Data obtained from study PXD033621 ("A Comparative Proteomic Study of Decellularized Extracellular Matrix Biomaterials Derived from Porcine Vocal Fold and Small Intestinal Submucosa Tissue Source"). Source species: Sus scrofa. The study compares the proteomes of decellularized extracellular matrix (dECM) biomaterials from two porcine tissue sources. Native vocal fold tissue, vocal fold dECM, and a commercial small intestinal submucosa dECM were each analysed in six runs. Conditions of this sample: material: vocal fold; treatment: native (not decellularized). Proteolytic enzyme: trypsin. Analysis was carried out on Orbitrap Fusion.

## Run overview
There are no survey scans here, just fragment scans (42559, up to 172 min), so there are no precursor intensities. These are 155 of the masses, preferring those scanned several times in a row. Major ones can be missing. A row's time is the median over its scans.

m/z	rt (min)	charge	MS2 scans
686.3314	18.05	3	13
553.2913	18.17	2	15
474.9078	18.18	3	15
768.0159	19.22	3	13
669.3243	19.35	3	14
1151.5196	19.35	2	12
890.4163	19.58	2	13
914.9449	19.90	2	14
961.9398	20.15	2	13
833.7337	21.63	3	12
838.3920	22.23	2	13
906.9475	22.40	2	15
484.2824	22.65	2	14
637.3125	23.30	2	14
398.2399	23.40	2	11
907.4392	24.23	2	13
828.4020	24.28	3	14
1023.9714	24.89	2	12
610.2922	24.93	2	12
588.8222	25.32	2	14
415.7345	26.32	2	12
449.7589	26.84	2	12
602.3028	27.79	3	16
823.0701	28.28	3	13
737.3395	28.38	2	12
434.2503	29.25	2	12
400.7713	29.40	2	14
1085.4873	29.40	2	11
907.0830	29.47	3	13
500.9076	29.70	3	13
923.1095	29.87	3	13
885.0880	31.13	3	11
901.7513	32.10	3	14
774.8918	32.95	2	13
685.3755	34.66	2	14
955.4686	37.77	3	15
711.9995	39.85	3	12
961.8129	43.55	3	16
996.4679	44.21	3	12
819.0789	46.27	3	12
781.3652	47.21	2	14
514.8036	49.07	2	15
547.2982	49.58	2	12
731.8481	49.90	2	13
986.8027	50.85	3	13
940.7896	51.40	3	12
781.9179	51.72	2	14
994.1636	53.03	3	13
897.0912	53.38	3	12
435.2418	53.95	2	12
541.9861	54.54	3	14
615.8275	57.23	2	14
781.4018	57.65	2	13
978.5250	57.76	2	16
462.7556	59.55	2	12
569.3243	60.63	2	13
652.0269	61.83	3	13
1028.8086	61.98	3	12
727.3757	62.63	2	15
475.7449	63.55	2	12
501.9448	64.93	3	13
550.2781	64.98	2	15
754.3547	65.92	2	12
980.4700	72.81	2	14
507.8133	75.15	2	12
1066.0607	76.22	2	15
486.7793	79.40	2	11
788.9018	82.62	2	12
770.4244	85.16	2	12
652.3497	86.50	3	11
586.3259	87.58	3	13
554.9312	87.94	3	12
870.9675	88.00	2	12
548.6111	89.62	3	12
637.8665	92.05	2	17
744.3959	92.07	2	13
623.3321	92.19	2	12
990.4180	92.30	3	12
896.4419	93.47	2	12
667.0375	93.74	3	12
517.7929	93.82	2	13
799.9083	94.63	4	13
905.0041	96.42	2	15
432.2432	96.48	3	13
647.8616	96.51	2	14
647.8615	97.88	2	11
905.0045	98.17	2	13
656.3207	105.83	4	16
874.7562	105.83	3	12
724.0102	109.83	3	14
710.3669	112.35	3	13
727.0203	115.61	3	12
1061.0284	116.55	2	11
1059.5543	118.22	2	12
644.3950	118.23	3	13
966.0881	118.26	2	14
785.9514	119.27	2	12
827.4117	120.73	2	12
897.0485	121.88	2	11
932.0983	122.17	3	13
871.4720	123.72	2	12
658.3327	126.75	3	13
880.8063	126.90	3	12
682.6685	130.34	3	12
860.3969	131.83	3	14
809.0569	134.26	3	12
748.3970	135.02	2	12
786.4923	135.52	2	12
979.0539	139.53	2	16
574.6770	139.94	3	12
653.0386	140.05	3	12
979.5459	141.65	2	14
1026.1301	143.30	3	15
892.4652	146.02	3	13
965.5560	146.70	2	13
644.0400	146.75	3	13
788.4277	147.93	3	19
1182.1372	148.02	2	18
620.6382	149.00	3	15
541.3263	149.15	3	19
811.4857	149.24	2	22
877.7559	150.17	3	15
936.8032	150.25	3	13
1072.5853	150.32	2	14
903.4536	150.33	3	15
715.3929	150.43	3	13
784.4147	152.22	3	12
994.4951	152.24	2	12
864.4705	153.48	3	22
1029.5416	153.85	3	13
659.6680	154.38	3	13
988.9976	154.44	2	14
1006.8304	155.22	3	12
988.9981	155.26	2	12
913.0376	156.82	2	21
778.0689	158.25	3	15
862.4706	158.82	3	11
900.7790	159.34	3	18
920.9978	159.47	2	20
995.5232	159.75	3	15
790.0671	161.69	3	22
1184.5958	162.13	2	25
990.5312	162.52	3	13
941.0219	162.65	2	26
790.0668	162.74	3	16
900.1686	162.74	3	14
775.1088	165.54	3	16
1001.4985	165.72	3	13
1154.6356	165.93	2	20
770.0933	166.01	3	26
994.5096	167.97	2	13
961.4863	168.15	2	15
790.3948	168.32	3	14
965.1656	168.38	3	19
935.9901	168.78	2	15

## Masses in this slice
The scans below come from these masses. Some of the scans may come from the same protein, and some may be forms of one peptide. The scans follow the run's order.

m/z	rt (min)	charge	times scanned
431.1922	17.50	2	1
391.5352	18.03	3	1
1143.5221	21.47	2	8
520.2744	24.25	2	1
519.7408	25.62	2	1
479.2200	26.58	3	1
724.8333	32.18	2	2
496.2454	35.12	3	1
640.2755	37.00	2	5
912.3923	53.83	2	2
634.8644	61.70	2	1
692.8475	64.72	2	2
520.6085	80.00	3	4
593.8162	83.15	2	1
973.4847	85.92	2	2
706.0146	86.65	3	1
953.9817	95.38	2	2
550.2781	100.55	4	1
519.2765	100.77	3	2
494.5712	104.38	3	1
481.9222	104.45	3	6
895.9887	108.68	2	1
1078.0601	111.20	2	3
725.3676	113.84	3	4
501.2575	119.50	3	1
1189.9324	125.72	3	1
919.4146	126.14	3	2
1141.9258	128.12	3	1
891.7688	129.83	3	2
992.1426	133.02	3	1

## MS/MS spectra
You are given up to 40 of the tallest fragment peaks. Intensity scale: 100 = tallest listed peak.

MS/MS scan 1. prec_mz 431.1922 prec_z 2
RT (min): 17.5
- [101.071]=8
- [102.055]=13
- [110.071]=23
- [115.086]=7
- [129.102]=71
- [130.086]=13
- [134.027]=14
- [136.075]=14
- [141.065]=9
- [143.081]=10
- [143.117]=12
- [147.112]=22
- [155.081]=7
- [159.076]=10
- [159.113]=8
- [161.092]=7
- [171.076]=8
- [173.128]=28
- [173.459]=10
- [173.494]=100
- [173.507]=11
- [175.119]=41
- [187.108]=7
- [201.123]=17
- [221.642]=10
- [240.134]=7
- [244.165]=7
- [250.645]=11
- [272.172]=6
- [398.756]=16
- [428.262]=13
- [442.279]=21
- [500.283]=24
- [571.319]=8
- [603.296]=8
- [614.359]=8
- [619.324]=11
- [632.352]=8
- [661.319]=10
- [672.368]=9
What it could be:
1) EEC[Carboxymethyl]PAVR - good
Source protein: Protein disulfide-isomerase (A0A8D0VI39)
Fragment matches: 102.06 [a1] | 175.12 [y1] | 221.64 [y4++] | 442.28 [y4] | 603.30 [y5]

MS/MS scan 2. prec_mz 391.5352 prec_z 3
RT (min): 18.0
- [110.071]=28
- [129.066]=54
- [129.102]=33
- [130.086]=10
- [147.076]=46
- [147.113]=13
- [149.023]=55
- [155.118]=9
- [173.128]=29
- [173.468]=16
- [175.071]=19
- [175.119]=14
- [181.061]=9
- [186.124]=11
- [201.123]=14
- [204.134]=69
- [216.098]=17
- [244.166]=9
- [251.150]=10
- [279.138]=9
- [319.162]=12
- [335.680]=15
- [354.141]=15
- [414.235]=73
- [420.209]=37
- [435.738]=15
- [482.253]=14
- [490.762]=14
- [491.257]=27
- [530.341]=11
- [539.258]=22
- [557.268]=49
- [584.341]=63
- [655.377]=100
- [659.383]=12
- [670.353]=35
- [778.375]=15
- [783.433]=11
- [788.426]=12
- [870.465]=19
What it could be:
1) SSQSLLHTDGK - firm
Source protein: Ig-like domain-containing protein (A0A286ZUL8)
Fragment matches: 110.07 [immonium H] | 129.10 [y1-H2O] | 130.09 [y1-NH3] | 147.08 [a2] | 147.11 [y1] | 173.13 [internal SL-CO] | 175.07 [b2] | 186.12 [y2-H2O] | 201.12 [internal SL] | 204.13 [y2] | 216.10 [internal SQ] | 251.15 [internal LH] | 279.14 [y5++] | 319.16 [y3] | 335.68 [y6++] | 354.14 [internal HTD] | 420.21 [y4] | 435.74 [y8++] | 490.76 [y9-H2O++] | 491.26 [y9-NH3++] | 539.26 [y5-H2O] | 557.27 [y5] | 670.35 [y6] | 783.43 [y7] | 870.47 [y8]

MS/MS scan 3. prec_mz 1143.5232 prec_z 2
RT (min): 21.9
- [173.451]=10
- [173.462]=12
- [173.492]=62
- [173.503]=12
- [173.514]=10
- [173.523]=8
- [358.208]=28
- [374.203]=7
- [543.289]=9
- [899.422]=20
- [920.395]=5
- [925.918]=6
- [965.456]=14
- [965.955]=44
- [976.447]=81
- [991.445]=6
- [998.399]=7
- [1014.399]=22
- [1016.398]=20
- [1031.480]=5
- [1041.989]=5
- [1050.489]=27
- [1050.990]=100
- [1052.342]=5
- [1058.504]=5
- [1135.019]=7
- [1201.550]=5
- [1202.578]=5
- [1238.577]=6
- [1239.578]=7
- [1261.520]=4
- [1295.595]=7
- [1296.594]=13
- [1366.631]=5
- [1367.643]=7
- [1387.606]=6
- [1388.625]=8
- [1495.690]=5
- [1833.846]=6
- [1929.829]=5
What it could be: unidentified

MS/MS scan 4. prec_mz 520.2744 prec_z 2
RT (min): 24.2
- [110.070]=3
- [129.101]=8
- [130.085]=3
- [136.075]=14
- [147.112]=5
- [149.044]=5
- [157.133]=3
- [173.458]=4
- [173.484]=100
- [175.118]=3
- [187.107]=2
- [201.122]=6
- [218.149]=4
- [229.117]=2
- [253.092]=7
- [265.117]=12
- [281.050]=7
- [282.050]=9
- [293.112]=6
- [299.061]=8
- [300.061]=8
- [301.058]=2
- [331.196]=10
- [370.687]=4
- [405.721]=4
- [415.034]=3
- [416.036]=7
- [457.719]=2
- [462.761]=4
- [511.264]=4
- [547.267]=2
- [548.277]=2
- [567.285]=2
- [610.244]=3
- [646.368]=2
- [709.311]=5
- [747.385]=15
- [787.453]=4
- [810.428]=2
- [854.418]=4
What it could be:
1) DHEDIVIAK - firm
Source protein: Protein disulfide-isomerase (A0A8D0VI39)
Fragment matches: 110.07 [immonium H] | 129.10 [y1-H2O] | 130.09 [y1-NH3] | 147.11 [y1] | 201.12 [y2-NH3] | 218.15 [y2] | 253.09 [b2] | 462.76 [y8++] | 511.26 [precursor-H2O++] | 610.24 [b5] | 709.31 [b6] | 787.45 [y7]

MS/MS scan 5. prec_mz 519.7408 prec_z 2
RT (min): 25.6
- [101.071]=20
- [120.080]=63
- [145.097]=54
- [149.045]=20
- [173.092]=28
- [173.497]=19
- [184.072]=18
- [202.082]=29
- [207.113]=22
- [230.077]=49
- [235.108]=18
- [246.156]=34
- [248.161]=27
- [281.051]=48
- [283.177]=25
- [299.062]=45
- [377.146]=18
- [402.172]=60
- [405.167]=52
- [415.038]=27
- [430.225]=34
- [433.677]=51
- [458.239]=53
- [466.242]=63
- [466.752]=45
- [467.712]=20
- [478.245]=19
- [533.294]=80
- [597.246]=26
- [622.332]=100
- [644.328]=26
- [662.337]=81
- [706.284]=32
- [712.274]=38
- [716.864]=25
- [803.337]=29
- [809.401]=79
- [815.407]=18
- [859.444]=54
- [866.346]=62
What it could be:
1) NDFEGEVTK - firm
Source protein: Protein disulfide-isomerase (A0A8D0VI39)
Fragment matches: 120.08 [immonium F] | 202.08 [a2] | 230.08 [b2] | 248.16 [y2] | 377.15 [b3] | 533.29 [y5] | 644.33 [y6-H2O] | 662.34 [y6] | 809.40 [y7]

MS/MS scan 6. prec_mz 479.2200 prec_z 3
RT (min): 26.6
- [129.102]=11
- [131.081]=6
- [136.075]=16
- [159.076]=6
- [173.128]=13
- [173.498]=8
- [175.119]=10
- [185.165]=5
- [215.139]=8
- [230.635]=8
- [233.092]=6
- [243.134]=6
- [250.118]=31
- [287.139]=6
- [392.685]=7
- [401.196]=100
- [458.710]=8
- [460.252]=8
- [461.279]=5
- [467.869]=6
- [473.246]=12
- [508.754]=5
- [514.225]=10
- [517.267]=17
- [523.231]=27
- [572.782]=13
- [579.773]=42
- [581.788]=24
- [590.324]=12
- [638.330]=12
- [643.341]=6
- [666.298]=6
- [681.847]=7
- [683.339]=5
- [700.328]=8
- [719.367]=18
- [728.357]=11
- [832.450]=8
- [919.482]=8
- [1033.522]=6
What it could be:
1) NYLEDPEDERR - firm
Source protein: Calcium-transporting ATPase (A0A8D0TBQ1)
Fragment matches: 136.08 [immonium Y] | 175.12 [y1] | 215.14 [internal LE-CO] | 230.64 [y3++] | 243.13 [internal LE] | 250.12 [a2] | 392.69 [y6-NH3++] | 401.20 [y6++] | 458.71 [y7++] | 514.23 [y8-H2O++] | 523.23 [y8++] | 579.77 [y9++]
Another precursor seems to contribute: ASLENSLEETKGR (3+), giving 159.08 [b2] | 461.28 [y4] | 590.32 [y5] | 719.37 [y6] | 832.45 [y7] | 919.48 [y8] | 1033.52 [y9]

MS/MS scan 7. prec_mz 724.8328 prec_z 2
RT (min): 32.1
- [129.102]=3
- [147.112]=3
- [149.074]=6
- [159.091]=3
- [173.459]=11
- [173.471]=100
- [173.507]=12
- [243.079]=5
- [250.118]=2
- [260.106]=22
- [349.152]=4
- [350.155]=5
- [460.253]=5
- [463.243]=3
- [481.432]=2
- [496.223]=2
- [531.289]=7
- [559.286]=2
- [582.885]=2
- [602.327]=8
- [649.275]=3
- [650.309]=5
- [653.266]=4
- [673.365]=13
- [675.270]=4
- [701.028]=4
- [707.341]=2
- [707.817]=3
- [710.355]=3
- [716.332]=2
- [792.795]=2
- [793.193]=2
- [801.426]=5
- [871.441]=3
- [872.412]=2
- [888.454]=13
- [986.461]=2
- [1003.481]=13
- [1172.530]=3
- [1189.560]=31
What it could be:
1) MQWDSQAAANAQK - firm
Source protein: Cysteine rich secretory protein 3 (CRISP3, A0A8D1PUK4)
Fragment matches: 129.10 [y1-H2O] | 147.11 [y1] | 159.09 [immonium W] | 243.08 [b2-NH3] | 260.11 [b2] | 460.25 [y4] | 531.29 [y5] | 602.33 [y6] | 650.31 [y12-H2O++] | 673.37 [y7] | 801.43 [y8] | 888.45 [y9] | 986.46 [y10-NH3] | 1003.48 [y10] | 1172.53 [y11-NH3] | 1189.56 [y11]

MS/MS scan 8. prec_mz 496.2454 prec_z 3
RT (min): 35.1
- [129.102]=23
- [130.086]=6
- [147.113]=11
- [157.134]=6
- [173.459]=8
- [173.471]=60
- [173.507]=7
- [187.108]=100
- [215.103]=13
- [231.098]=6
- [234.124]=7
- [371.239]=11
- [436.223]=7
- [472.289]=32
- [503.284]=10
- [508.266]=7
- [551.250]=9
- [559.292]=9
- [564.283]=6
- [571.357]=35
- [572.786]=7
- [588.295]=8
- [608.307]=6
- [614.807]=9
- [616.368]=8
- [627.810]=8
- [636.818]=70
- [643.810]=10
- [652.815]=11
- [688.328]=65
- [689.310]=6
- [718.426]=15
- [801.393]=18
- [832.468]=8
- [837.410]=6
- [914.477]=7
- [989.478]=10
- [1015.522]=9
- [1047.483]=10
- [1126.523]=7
What it could be:
1) DVGAETLLHDC[Carboxymethyl]KK - firm
Source protein: Cytosolic non-specific dipeptidase (CNDP2, F1SNL7)
Fragment matches: 129.10 [y1-H2O] | 130.09 [y1-NH3] | 147.11 [y1] | 187.11 [a2] | 215.10 [b2] | 231.10 [internal ET] | 436.22 [y3] | 508.27 [y8++] | 551.25 [y4] | 572.79 [y9++] | 608.31 [y10++] | 627.81 [y11-H2O++] | 636.82 [y11++] | 801.39 [y6] | 914.48 [y7] | 1015.52 [y8]

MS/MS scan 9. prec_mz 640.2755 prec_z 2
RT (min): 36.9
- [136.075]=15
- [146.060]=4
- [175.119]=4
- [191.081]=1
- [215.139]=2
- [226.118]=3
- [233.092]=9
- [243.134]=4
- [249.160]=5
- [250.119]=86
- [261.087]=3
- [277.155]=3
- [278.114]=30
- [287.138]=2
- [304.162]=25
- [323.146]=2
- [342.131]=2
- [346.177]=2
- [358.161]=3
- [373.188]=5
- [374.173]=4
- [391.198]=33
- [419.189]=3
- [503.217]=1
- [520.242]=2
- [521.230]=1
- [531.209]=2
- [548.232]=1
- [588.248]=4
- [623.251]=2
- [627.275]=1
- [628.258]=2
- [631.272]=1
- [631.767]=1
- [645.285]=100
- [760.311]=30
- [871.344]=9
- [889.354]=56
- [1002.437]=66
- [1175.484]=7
What it could be:
1) NYLEDPEDER - firm
Source protein: Calcium-transporting ATPase (A0A8D0TBQ1)
Fragment matches: 136.08 [immonium Y] | 175.12 [y1] | 215.14 [internal LE-CO] | 243.13 [internal LE] | 249.16 [internal YL-CO] | 250.12 [a2] | 261.09 [b2-NH3] | 277.16 [internal YL] | 278.11 [b2] | 287.14 [y2-NH3] | 304.16 [y2] | 323.15 [y5++] | 342.13 [internal EDP] | 358.16 [internal LED] | 373.19 [b3-H2O] | 374.17 [b3-NH3] | 391.20 [b3] | 419.19 [y3] | 503.22 [b4-NH3] | 520.24 [b4] | 531.21 [y4-NH3] | 548.23 [y4] | 627.28 [y5-H2O] | 628.26 [y5-NH3] | 631.27 [precursor-H2O++] | 631.77 [precursor-NH3++] | 645.29 [y5] | 760.31 [y6] | 871.34 [y7-H2O] | 889.35 [y7] | 1002.44 [y8]

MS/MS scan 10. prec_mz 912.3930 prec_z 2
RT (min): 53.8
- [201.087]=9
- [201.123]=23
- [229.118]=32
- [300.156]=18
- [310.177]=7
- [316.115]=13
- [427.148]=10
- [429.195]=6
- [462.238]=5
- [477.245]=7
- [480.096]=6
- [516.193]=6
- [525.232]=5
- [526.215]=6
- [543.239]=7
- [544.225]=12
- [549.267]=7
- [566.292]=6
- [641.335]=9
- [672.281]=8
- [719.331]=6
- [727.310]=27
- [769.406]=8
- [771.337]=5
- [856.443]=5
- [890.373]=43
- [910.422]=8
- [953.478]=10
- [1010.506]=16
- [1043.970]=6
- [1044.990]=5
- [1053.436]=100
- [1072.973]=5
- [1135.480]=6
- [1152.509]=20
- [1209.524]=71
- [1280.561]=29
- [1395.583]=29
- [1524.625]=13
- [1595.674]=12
What it could be:
1) VEAEDAGVYYC[Carboxymethyl]QQYK - firm
Source protein: Ig-like domain-containing protein (A0A8W4FHY5)
Fragment matches: 201.09 [internal EA] | 201.12 [a2] | 229.12 [b2] | 300.16 [b3] | 310.18 [y2] | 316.12 [internal AED] | 429.20 [b4] | 526.22 [b5-H2O] | 544.23 [b5] | 549.27 [y4-NH3] | 566.29 [y4] | 672.28 [b7] | 727.31 [y5] | 771.34 [b8] | 890.37 [y6] | 1053.44 [y7] | 1135.48 [y8-NH3] | 1152.51 [y8] | 1209.52 [y9] | 1280.56 [y10] | 1395.58 [y11] | 1524.63 [y12] | 1595.67 [y13]

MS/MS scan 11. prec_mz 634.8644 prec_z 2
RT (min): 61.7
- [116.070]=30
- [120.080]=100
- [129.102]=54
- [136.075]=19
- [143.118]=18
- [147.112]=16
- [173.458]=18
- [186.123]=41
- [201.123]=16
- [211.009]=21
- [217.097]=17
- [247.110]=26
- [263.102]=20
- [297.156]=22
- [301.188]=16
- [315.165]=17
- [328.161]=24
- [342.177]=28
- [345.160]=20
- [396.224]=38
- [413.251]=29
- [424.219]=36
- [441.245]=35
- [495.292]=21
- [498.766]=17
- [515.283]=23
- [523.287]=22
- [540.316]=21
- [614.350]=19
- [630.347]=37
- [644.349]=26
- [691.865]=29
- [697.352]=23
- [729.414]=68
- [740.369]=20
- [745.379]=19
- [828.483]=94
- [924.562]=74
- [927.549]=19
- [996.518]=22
What it could be:
1) LGGNVVVSLEGKP - firm
Source protein: Cofilin-2 (CFL2, Q5G6V9)
Fragment matches: 116.07 [y1] | 143.12 [a2] | 297.16 [internal EGK-H2O] | 301.19 [y3] | 315.17 [internal EGK] | 328.16 [internal GGNV] | 342.18 [b4] | 413.25 [a5] | 424.22 [b5-NH3] | 441.25 [b5] | 523.29 [b6-NH3] | 540.32 [b6] | 630.35 [y6] | 729.41 [y7] | 828.48 [y8] | 927.55 [y9]

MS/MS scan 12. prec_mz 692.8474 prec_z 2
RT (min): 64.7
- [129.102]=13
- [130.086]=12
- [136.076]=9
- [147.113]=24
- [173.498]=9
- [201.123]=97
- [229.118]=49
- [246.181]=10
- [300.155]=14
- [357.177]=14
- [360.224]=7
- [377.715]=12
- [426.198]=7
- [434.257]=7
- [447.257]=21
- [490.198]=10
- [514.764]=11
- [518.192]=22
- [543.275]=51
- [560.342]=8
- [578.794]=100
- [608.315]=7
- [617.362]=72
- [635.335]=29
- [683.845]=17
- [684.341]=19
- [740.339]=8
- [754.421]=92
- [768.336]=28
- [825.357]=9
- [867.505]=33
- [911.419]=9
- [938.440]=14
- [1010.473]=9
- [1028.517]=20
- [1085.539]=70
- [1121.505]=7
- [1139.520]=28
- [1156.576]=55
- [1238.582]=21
What it could be:
1) DLAGC[Carboxymethyl]IHGLSNVK - firm
Source protein: Isocitrate dehydrogenase [NADP], mitochondrial (IDH2, P33198)
Fragment matches: 129.10 [y1-H2O] | 130.09 [y1-NH3] | 147.11 [y1] | 201.12 [a2] | 229.12 [b2] | 246.18 [y2] | 300.16 [b3] | 357.18 [b4] | 360.22 [y3] | 377.72 [y7++] | 434.26 [y8++] | 447.26 [y4] | 490.20 [a5] | 514.76 [y9++] | 518.19 [b5] | 543.28 [y10++] | 560.34 [y5] | 578.79 [y11++] | 617.36 [y6] | 635.34 [y12++] | 683.85 [precursor-H2O++] | 684.34 [precursor-NH3++] | 740.34 [a7] | 754.42 [y7] | 768.34 [b7] | 825.36 [b8] | 867.51 [y8] | 938.44 [b9] | 1028.52 [y9] | 1085.54 [y10] | 1121.51 [b11-H2O] | 1139.52 [b11] | 1156.58 [y11] | 1238.58 [b12]

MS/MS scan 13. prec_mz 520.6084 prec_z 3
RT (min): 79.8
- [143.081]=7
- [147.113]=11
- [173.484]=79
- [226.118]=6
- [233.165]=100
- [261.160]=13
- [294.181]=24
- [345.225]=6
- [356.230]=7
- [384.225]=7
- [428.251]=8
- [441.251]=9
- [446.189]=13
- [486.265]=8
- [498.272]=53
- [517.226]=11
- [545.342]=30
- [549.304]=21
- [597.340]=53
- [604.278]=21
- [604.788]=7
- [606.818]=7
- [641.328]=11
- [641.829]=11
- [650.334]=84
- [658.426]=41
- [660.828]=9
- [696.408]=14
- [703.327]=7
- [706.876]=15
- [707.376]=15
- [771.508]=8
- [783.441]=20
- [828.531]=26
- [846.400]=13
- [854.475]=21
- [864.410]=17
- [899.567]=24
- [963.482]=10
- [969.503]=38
What it could be:
1) FISDKDASVVGFFK - firm
Source protein: Protein disulfide-isomerase (grp-58, E1CAJ5)
Fragment matches: 147.11 [y1] | 233.17 [a2] | 261.16 [b2] | 294.18 [y2] | 441.25 [y3] | 446.19 [internal SDKD] | 498.27 [y4] | 549.30 [y10++] | 597.34 [y5] | 606.82 [y11++] | 641.33 [y12-H2O++] | 641.83 [y12-H2O++ iso1] | 650.33 [y12++] | 696.41 [y6] | 706.88 [y13++] | 707.38 [y13++ iso1] | 783.44 [y7] | 846.40 [b8-H2O] | 854.48 [y8] | 864.41 [b8] | 963.48 [b9] | 969.50 [y9]

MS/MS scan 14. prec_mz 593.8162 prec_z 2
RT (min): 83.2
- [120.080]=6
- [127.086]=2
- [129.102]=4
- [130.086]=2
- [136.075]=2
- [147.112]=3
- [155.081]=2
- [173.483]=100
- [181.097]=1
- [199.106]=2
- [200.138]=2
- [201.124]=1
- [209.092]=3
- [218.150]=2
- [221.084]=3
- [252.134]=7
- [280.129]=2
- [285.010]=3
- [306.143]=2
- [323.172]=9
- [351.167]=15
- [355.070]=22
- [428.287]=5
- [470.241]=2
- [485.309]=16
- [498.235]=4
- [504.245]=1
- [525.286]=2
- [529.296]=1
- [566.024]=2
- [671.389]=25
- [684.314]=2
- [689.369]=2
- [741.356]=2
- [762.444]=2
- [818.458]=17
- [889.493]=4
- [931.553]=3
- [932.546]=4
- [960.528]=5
What it could be:
1) EPAAFWGPLAK - firm
Source protein: Acetyl-coenzyme A synthetase (A0A480WRN0)
Fragment matches: 120.08 [immonium F] | 129.10 [y1-H2O] | 130.09 [y1-NH3] | 147.11 [y1] | 199.11 [a2] | 200.14 [y2-H2O] | 201.12 [y2-NH3] | 209.09 [b2-H2O] | 218.15 [y2] | 280.13 [b3-H2O] | 351.17 [b4-H2O] | 428.29 [y4] | 485.31 [y5] | 498.24 [b5-H2O] | 529.30 [y10++] | 671.39 [y6] | 684.31 [b6-H2O] | 818.46 [y7] | 889.49 [y8] | 960.53 [y9]

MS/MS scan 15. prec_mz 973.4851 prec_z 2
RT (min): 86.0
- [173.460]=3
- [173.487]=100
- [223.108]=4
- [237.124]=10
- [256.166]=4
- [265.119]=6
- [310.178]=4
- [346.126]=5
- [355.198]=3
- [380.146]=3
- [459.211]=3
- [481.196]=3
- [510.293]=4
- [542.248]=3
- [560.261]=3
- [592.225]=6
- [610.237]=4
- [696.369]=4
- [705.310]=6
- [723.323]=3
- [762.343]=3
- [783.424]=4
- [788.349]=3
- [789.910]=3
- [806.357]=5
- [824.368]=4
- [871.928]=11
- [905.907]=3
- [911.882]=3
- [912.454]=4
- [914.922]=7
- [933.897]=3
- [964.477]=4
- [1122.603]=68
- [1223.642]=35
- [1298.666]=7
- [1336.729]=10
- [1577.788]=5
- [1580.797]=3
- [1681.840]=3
What it could be:
1) TYTDELTPIESSVTVYK - firm
Source protein: NADH dehydrogenase [ubiquinone] iron-sulfur protein 3, mitochondrial (A0A8D0PQH6)
Fragment matches: 237.12 [a2] | 265.12 [b2] | 310.18 [y2] | 346.13 [internal TDE] | 380.15 [internal YTD] | 459.21 [internal TDEL] | 481.20 [b4] | 510.29 [y4] | 592.23 [b5-H2O] | 610.24 [b5] | 705.31 [b6-H2O] | 723.32 [b6] | 783.42 [y7] | 806.36 [b7-H2O] | 824.37 [b7] | 912.45 [y8] | 964.48 [precursor-H2O++] | 1122.60 [y10] | 1223.64 [y11] | 1336.73 [y12] | 1580.80 [y14] | 1681.84 [y15]

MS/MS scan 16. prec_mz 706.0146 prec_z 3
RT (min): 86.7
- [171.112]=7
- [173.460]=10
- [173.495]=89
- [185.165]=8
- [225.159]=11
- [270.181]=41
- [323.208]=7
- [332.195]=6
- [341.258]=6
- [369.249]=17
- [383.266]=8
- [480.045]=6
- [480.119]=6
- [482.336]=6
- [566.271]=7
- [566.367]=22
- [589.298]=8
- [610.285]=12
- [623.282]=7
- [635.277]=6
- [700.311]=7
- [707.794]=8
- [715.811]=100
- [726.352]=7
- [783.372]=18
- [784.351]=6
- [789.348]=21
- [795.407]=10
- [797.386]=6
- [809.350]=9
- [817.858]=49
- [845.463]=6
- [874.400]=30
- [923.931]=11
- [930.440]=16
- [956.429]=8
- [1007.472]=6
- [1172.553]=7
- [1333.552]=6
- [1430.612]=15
What it could be:
1) GLVVLGFPC[Carboxymethyl]NQFGHQENAK - firm
Source protein: Glutathione peroxidase 1 (GPX1, Q8MJ14)
Fragment matches: 171.11 [b2] | 270.18 [b3] | 332.20 [y3] | 341.26 [a4] | 369.25 [b4] | 482.34 [b5] | 589.30 [y5] | 715.81 [y12++] | 726.35 [y6] | 783.37 [y7] | 789.35 [y13++] | 809.35 [y14-NH3++] | 817.86 [y14++] | 874.40 [y15++] | 923.93 [y16++] | 930.44 [y8] | 1172.55 [y10] | 1333.55 [y11] | 1430.61 [y12]

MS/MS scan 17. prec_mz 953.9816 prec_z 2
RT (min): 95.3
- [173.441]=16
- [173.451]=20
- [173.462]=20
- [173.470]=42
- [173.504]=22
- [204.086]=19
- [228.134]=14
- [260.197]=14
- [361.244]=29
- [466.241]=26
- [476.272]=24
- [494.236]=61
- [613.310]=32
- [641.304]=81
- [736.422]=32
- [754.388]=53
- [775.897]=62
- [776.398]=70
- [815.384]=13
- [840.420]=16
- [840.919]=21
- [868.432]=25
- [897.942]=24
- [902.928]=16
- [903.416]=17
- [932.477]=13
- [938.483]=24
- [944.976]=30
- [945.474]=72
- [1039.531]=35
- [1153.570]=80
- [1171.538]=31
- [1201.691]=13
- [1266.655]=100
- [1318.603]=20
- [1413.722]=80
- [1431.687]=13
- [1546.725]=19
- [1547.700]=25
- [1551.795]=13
What it could be:
1) LNEHFLNTSDFLDTIK - firm
Source protein: Isocitrate dehydrogenase [NADP], mitochondrial (IDH2, P33198)
Fragment matches: 228.13 [b2] | 260.20 [y2] | 361.24 [y3] | 466.24 [a4] | 476.27 [y4] | 494.24 [b4] | 613.31 [a5] | 641.30 [b5] | 736.42 [y6] | 754.39 [b6] | 775.90 [y13++] | 776.40 [y13++ iso1] | 815.38 [b14-H2O++] | 840.42 [y14++] | 840.92 [y14++ iso1] | 868.43 [b7] | 938.48 [y8] | 944.98 [precursor-H2O++] | 945.47 [precursor-NH3++] | 1039.53 [y9] | 1153.57 [y10] | 1171.54 [b10] | 1266.66 [y11] | 1318.60 [b11] | 1413.72 [y12] | 1431.69 [b12] | 1546.73 [b13]

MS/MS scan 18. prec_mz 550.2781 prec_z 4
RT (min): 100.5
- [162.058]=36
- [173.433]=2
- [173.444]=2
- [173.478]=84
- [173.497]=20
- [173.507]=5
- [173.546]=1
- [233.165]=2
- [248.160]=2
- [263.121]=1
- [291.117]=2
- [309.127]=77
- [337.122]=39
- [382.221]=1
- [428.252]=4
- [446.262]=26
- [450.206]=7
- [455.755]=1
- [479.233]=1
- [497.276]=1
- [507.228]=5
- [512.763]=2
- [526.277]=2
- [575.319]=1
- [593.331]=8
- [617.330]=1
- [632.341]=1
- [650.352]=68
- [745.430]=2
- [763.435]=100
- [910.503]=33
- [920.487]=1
What it could be:
1) [Acetyl]-MAETYDFLFKFLFIENK - good
Source protein: RAB4B, member RAS oncogene family (A0A8D1UHI1)
Fragment matches: 382.22 [y6++] | 455.76 [y7++] | 593.33 [y9++] | 632.34 [y5-H2O] | 650.35 [y5] | 745.43 [y6-H2O] | 763.44 [y6] | 910.50 [y7]

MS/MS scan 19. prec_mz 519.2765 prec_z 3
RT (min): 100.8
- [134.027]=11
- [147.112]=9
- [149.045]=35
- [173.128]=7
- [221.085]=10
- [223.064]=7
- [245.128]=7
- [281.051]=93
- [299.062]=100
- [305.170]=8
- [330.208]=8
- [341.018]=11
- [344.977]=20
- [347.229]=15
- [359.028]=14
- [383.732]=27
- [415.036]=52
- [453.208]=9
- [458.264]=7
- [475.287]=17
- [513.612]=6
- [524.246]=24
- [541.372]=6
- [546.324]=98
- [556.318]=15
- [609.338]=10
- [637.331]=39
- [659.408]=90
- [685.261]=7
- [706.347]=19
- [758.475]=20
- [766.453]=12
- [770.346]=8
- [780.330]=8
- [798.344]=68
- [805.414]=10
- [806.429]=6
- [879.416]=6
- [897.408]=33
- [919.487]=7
What it could be:
1) SLHDALC[Carboxymethyl]VLAQTVK - firm
Source protein: T-complex protein 1 subunit beta (CCT2, A0A8D1SFY2)
Fragment matches: 147.11 [y1] | 173.13 [a2] | 330.21 [y6++] | 347.23 [y3] | 453.21 [b4] | 458.26 [y4-NH3] | 475.29 [y4] | 524.25 [b5] | 546.32 [y5] | 609.34 [a6] | 637.33 [b6] | 659.41 [y6] | 758.48 [y7] | 770.35 [a7] | 780.33 [b7-H2O] | 798.34 [b7] | 897.41 [b8] | 919.49 [y8]

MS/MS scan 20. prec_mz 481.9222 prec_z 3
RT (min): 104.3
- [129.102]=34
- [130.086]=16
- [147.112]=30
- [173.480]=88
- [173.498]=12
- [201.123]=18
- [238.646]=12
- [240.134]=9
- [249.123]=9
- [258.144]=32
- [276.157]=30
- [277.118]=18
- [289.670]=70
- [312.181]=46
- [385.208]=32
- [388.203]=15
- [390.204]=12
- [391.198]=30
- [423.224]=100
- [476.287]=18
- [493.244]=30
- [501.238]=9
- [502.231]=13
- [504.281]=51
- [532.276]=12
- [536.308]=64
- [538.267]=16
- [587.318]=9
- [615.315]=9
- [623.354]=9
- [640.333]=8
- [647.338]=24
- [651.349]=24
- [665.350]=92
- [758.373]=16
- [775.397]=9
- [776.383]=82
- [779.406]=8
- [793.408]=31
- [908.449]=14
What it could be:
1) FKDIFQEIFEK - firm
Source protein: Isocitrate dehydrogenase [NADP], mitochondrial (IDH2, P33198)
Fragment matches: 129.10 [y1-H2O] | 130.09 [y1-NH3] | 147.11 [y1] | 249.12 [internal FE-CO] | 258.14 [y2-H2O] | 276.16 [y2] | 277.12 [internal FE] | 388.20 [y6-H2O++] | 390.20 [b6++] | 391.20 [b3] | 423.22 [y3] | 476.29 [a4] | 504.28 [b4] | 536.31 [y4] | 623.35 [a5] | 647.34 [y5-H2O] | 651.35 [b5] | 665.35 [y5] | 775.40 [y6-H2O] | 776.38 [y6-NH3] | 779.41 [b6] | 793.41 [y6] | 908.45 [b7]

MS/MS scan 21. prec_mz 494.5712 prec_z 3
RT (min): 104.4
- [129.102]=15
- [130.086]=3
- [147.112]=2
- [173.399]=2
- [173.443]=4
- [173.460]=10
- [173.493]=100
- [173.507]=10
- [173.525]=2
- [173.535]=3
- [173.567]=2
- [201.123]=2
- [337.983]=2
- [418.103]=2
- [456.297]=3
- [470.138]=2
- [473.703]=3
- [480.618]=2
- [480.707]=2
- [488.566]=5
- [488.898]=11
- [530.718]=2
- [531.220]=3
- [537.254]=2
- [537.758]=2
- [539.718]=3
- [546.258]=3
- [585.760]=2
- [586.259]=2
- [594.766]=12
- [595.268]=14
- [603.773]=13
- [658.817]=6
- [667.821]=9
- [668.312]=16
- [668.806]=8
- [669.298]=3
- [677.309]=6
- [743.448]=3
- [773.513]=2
What it could be:
1) FKDIFQEIFEK plus a calcium ion in place of two protons (+37.947 Da), site not determined - good
Source protein: Isocitrate dehydrogenase [NADP], mitochondrial (IDH2, P33198)
Fragment matches: 129.10 [y1-H2O] | 130.09 [y1-NH3] | 147.11 [y1] | 473.70 [b7++] | 480.71 [y7-H2O++] | 488.57 [precursor-H2O+++] | 488.90 [precursor-NH3+++] | 537.25 [y8-H2O++] | 537.76 [y8-H2O++ iso1] | 546.26 [y8++] | 594.77 [b9-H2O++] | 595.27 [b9-NH3++] | 603.77 [b9++] | 658.82 [y10-H2O++] | 667.82 [y10++] | 668.31 [b10++]

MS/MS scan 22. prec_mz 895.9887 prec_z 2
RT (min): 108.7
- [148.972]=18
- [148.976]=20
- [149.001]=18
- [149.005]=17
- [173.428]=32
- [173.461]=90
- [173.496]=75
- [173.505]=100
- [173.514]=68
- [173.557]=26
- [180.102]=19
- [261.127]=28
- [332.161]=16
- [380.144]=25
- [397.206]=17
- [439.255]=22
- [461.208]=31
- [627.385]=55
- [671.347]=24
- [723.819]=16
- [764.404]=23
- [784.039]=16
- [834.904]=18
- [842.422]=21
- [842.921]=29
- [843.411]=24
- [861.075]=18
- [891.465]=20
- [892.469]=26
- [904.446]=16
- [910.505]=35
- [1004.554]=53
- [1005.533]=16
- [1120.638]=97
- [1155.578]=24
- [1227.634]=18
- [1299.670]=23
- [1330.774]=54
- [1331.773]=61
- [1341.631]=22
What it could be:
1) IM[Oxidation]AEPIPLPADPLELR - good
Source protein: SURF1-like protein (A0A480JM48)
Fragment matches: 261.13 [b2] | 332.16 [b3] | 397.21 [b4-CH4SO] | 461.21 [b4] | 627.39 [y5] | 671.35 [b6] | 910.51 [y8] | 1120.64 [y10] | 1330.77 [y12] | 1331.77 [y12 iso1]

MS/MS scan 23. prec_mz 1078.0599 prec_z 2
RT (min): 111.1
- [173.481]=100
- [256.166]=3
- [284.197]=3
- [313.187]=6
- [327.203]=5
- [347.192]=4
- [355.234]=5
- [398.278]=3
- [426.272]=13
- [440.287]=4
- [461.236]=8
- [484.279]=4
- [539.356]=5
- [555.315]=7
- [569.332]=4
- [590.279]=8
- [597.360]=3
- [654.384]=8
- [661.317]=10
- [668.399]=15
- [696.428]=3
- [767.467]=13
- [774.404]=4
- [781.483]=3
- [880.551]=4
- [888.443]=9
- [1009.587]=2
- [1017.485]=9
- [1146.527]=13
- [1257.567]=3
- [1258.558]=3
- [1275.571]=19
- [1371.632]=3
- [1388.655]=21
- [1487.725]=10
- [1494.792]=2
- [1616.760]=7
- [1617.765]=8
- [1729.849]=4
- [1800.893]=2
What it could be:
1) VAIAALEVLEEENLAENAEK - firm
Source protein: Ornithine aminotransferase (B0LY44)
Fragment matches: 256.17 [internal AIA] | 284.20 [b3] | 327.20 [internal AIAA] | 347.19 [y3] | 355.23 [b4] | 398.28 [a5] | 426.27 [b5] | 461.24 [y4] | 539.36 [b6] | 590.28 [y5] | 661.32 [y6] | 668.40 [b7] | 767.47 [b8] | 774.40 [y7] | 880.55 [b9] | 888.44 [y8] | 1009.59 [b10] | 1017.49 [y9] | 1146.53 [y10] | 1257.57 [y11-H2O] | 1275.57 [y11] | 1371.63 [y12-NH3] | 1388.66 [y12] | 1487.73 [y13] | 1616.76 [y14] | 1617.77 [y14 iso1] | 1729.85 [y15] | 1800.89 [y16]

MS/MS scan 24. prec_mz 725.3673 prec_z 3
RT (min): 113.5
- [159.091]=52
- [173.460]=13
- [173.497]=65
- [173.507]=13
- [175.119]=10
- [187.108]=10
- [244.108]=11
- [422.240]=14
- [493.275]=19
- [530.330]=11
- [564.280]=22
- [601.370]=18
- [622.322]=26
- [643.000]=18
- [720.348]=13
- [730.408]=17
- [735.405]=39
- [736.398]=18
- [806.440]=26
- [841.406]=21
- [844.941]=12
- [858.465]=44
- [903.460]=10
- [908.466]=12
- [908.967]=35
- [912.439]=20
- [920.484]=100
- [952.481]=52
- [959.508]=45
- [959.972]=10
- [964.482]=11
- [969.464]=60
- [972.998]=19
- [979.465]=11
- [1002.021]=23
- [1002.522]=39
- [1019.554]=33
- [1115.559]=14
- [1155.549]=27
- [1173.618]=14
What it could be:
1) GATDDKGPVAGWVNALEAFQK - firm
Source protein: Cytosolic non-specific dipeptidase (CNDP2, F1SNL7)
Fragment matches: 159.09 [immonium W] | 244.11 [internal GW] | 422.24 [y3] | 493.28 [y4] | 622.32 [y5] | 720.35 [b15++] | 735.41 [y6] | 806.44 [y7] | 841.41 [b9] | 903.46 [y8-NH3] | 912.44 [b10] | 920.48 [y8] | 964.48 [y18-NH3++] | 969.46 [b11] | 973.00 [y18++] | 1002.52 [y9-NH3] | 1019.55 [y9] | 1155.55 [b12]

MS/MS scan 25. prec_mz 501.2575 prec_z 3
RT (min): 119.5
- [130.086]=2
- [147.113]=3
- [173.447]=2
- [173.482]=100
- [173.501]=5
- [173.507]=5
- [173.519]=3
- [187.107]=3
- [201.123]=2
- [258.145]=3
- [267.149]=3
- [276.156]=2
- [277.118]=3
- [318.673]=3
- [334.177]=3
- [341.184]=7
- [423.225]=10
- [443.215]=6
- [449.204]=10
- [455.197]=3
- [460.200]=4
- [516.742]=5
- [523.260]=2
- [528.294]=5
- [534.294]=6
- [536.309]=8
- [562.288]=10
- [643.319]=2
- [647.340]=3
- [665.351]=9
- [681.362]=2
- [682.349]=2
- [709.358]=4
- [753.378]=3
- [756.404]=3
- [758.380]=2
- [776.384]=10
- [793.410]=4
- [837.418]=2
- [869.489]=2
Compared with scan 20, this peptide measures about 58.01 Da heavier. Recurring here: that scan's y1, y2, y3, y4, y5 and y6. Shifted by that mass: scan 20's b3 to 449.20, b4 to 562.29, b5 to 709.36, b6 to 837.42.
What it could be:
1) FK[Carboxymethyl]DIFQEIFEK - fair
Source protein: Isocitrate dehydrogenase [NADP], mitochondrial (IDH2, P33198), if the peptide is right
Fragment matches: 130.09 [y1-NH3] | 147.11 [y1] | 258.15 [y2-H2O] | 276.16 [y2] | 334.18 [b2] | 423.23 [y3] | 449.20 [b3] | 534.29 [a4] | 536.31 [y4] | 562.29 [b4] | 647.34 [y5-H2O] | 665.35 [y5] | 681.36 [a5] | 709.36 [b5] | 776.38 [y6-NH3] | 793.41 [y6] | 837.42 [b6]

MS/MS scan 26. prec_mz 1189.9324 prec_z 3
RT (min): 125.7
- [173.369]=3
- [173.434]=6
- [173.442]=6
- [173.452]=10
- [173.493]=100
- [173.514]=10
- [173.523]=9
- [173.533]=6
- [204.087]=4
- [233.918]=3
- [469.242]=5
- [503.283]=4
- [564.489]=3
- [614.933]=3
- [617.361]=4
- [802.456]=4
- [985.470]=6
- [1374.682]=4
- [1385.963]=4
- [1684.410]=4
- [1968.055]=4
What it could be:
1) EGSLQVGNEAPVTGSSPLGATQLDTDGALWLGGLEK - tentative
Source protein: Agrin (A0A8D0T2Q1), if the peptide is right
Fragment matches: 503.28 [y5] | 802.46 [y7] | 985.47 [b10] | 1374.68 [y13]

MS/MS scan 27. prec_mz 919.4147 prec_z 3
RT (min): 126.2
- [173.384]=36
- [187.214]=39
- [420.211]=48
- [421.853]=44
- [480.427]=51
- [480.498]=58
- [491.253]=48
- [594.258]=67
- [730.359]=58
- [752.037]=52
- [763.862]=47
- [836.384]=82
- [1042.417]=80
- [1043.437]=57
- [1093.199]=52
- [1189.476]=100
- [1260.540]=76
What it could be:
1) LDSVESVLPYEYTAFDFC[Carboxymethyl]QASEGK - good
Source protein: Transmembrane 9 superfamily member (TM9SF2, A0A8D1CSQ8)
Fragment matches: 420.21 [y4] | 491.25 [y5] | 730.36 [b7] | 1042.42 [y9] | 1189.48 [y10] | 1260.54 [y11]

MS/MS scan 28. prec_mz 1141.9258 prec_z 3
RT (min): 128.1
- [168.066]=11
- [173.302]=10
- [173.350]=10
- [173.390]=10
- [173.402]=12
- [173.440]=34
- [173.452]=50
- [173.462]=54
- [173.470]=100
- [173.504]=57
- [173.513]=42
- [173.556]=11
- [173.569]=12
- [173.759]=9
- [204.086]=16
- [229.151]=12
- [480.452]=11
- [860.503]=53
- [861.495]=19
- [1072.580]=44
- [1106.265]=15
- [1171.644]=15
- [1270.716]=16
What it could be:
1) ALQDPNVAAFM[Oxidation]VEPIQGEAGVVVPDPGYLVGVR - tentative
Source protein: Ornithine aminotransferase (B0LY44), if the peptide is right
Fragment matches: 860.50 [y8] | 1072.58 [y10] | 1171.64 [y11] | 1270.72 [y12]

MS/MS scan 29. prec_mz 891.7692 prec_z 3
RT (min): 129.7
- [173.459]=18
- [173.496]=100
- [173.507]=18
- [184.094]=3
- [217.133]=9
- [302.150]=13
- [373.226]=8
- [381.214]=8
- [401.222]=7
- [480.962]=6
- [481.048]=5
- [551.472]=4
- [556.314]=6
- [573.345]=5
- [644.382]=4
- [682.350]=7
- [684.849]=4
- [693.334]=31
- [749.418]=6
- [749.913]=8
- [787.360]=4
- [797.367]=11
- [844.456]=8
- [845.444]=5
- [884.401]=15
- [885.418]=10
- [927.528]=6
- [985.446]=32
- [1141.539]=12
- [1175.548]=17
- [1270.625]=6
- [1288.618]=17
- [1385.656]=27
What it could be:
1) QFLLAAEATDDIPFGVTSN[Deamidated]SDVFSK - good
Source protein: Protein disulfide-isomerase (A0A8D0VI39)
Fragment matches: 302.15 [internal PFG] | 381.21 [y3] | 556.31 [b5-NH3] | 573.35 [b5] | 644.38 [b6] | 682.35 [y6] | 693.33 [y13++] | 797.37 [y7] | 844.46 [b8] | 884.40 [y8] | 985.45 [y9] | 1141.54 [y11] | 1175.55 [b11] | 1270.63 [b12-H2O] | 1385.66 [y13]

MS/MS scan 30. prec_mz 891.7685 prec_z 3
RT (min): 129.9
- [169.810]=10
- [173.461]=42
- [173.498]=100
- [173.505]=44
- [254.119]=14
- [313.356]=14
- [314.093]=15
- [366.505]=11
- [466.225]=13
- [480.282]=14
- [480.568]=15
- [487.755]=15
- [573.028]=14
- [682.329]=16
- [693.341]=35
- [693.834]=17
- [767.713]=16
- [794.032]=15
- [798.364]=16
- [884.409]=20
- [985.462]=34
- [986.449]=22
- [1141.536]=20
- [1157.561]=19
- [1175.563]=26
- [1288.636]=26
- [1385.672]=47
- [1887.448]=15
The same precursor as scan 29 and at about the same time. Recurring here: that scan's b11, y8, y9, y11 and y13++.
What it could be:
1) QFLLAAEATDDIPFGVTSN[Deamidated]SDVFSK - good
Source protein: Protein disulfide-isomerase (A0A8D0VI39)
Fragment matches: 480.28 [y4] | 682.33 [y6] | 693.34 [y13++] | 884.41 [y8] | 985.46 [y9] | 1141.54 [y11] | 1157.56 [b11-H2O] | 1175.56 [b11] | 1288.64 [b12] | 1385.67 [b13]

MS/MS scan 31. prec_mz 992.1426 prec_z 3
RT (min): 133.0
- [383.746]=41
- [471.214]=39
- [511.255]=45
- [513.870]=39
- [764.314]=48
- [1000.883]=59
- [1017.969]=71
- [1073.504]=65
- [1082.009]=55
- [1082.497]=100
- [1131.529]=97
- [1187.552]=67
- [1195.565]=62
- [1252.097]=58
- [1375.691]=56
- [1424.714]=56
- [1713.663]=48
What it could be:
1) NDLQLQVQAEADSLADAEERC[Carboxymethyl]DQLIK at M+1 - speculative
Source protein: Myosin-1 (MYH1, Q9TV61), if the peptide is right
Fragment matches: 471.21 [b4] | 1017.97 [y18++] | 1073.50 [y19-NH3++] | 1082.01 [y19++] | 1131.53 [y20++] | 1195.57 [y21++] | 1252.10 [y22++]

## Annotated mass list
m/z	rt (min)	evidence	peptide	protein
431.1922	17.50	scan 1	EEC[Carboxymethyl]PAVR	Protein disulfide-isomerase (A0A8D0VI39)
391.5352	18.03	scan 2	SSQSLLHTDGK	Ig-like domain-containing protein (A0A286ZUL8)
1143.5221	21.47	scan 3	unknown	-
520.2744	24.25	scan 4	DHEDIVIAK	Protein disulfide-isomerase (A0A8D0VI39)
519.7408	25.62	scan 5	NDFEGEVTK	Protein disulfide-isomerase (A0A8D0VI39)
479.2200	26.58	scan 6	NYLEDPEDERR	Calcium-transporting ATPase (A0A8D0TBQ1)
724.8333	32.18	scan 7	MQWDSQAAANAQK	CRISP3
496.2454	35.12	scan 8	DVGAETLLHDC[Carboxymethyl]KK	CNDP2
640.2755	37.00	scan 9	NYLEDPEDER	Calcium-transporting ATPase (A0A8D0TBQ1)
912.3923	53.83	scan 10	VEAEDAGVYYC[Carboxymethyl]QQYK	Ig-like domain-containing protein (A0A8W4FHY5)
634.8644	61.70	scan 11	LGGNVVVSLEGKP	CFL2
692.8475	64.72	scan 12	DLAGC[Carboxymethyl]IHGLSNVK	IDH2
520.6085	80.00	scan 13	FISDKDASVVGFFK	grp-58
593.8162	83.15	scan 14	EPAAFWGPLAK	Acetyl-coenzyme A synthetase (A0A480WRN0)
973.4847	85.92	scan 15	TYTDELTPIESSVTVYK	NADH dehydrogenase [ubiquinone] iron-sulfur protein 3, mitochondrial (A0A8D0PQH6)
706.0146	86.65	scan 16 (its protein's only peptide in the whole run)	GLVVLGFPC[Carboxymethyl]NQFGHQENAK	GPX1 (rests on one peptide)
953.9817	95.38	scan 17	LNEHFLNTSDFLDTIK	IDH2
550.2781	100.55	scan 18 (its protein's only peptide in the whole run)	[Acetyl]-MAETYDFLFKFLFIENK	RAB4B, member RAS oncogene family (A0A8D1UHI1) (rests on one peptide)
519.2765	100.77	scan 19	SLHDALC[Carboxymethyl]VLAQTVK	CCT2
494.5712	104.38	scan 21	FKDIFQEIFEK and a calcium ion in place of two protons (+37.947 Da), position not fixed by the fragments	IDH2
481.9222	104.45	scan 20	FKDIFQEIFEK	IDH2
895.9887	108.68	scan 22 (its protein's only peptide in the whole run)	IM[Oxidation]AEPIPLPADPLELR	SURF1-like protein (A0A480JM48) (rests on one peptide)
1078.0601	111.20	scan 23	VAIAALEVLEEENLAENAEK	Ornithine aminotransferase (B0LY44)
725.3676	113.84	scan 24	GATDDKGPVAGWVNALEAFQK	CNDP2
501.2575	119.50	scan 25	FK[Carboxymethyl]DIFQEIFEK (uncertain)	IDH2, if the peptide is right
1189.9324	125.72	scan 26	EGSLQVGNEAPVTGSSPLGATQLDTDGALWLGGLEK (uncertain)	Agrin (A0A8D0T2Q1), if the peptide is right
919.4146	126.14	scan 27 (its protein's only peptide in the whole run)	LDSVESVLPYEYTAFDFC[Carboxymethyl]QASEGK	TM9SF2 (rests on one peptide)
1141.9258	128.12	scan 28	ALQDPNVAAFM[Oxidation]VEPIQGEAGVVVPDPGYLVGVR (uncertain)	Ornithine aminotransferase (B0LY44), if the peptide is right
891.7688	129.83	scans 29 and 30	QFLLAAEATDDIPFGVTSN[Deamidated]SDVFSK	Protein disulfide-isomerase (A0A8D0VI39)
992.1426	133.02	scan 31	NDLQLQVQAEADSLADAEERC[Carboxymethyl]DQLIK at M+1 (only a guess)	MYH1, if the peptide is right

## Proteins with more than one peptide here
- Scans 1, 4, 5, 29 and 30: 4 peptides of Protein disulfide-isomerase (A0A8D0VI39). These scans cover residues 168-192, 211-219, 307-313 and 413-421 of its 505 residues.
- Scans 6 and 9: 2 peptides of Calcium-transporting ATPase (A0A8D0TBQ1). These scans cover residues 987-997 of its 998 residues.
- Scans 8 and 24: 2 peptides of Cytosolic non-specific dipeptidase (CNDP2, F1SNL7). These scans cover residues 129-149 and 290-302 of its 475 residues.
- Scans 12, 17, 20 and 21: 3 peptides of Isocitrate dehydrogenase [NADP], mitochondrial (IDH2, P33198). These scans cover residues 231-241 and 383-411 of its 421 residues. Scan 25 may belong here too.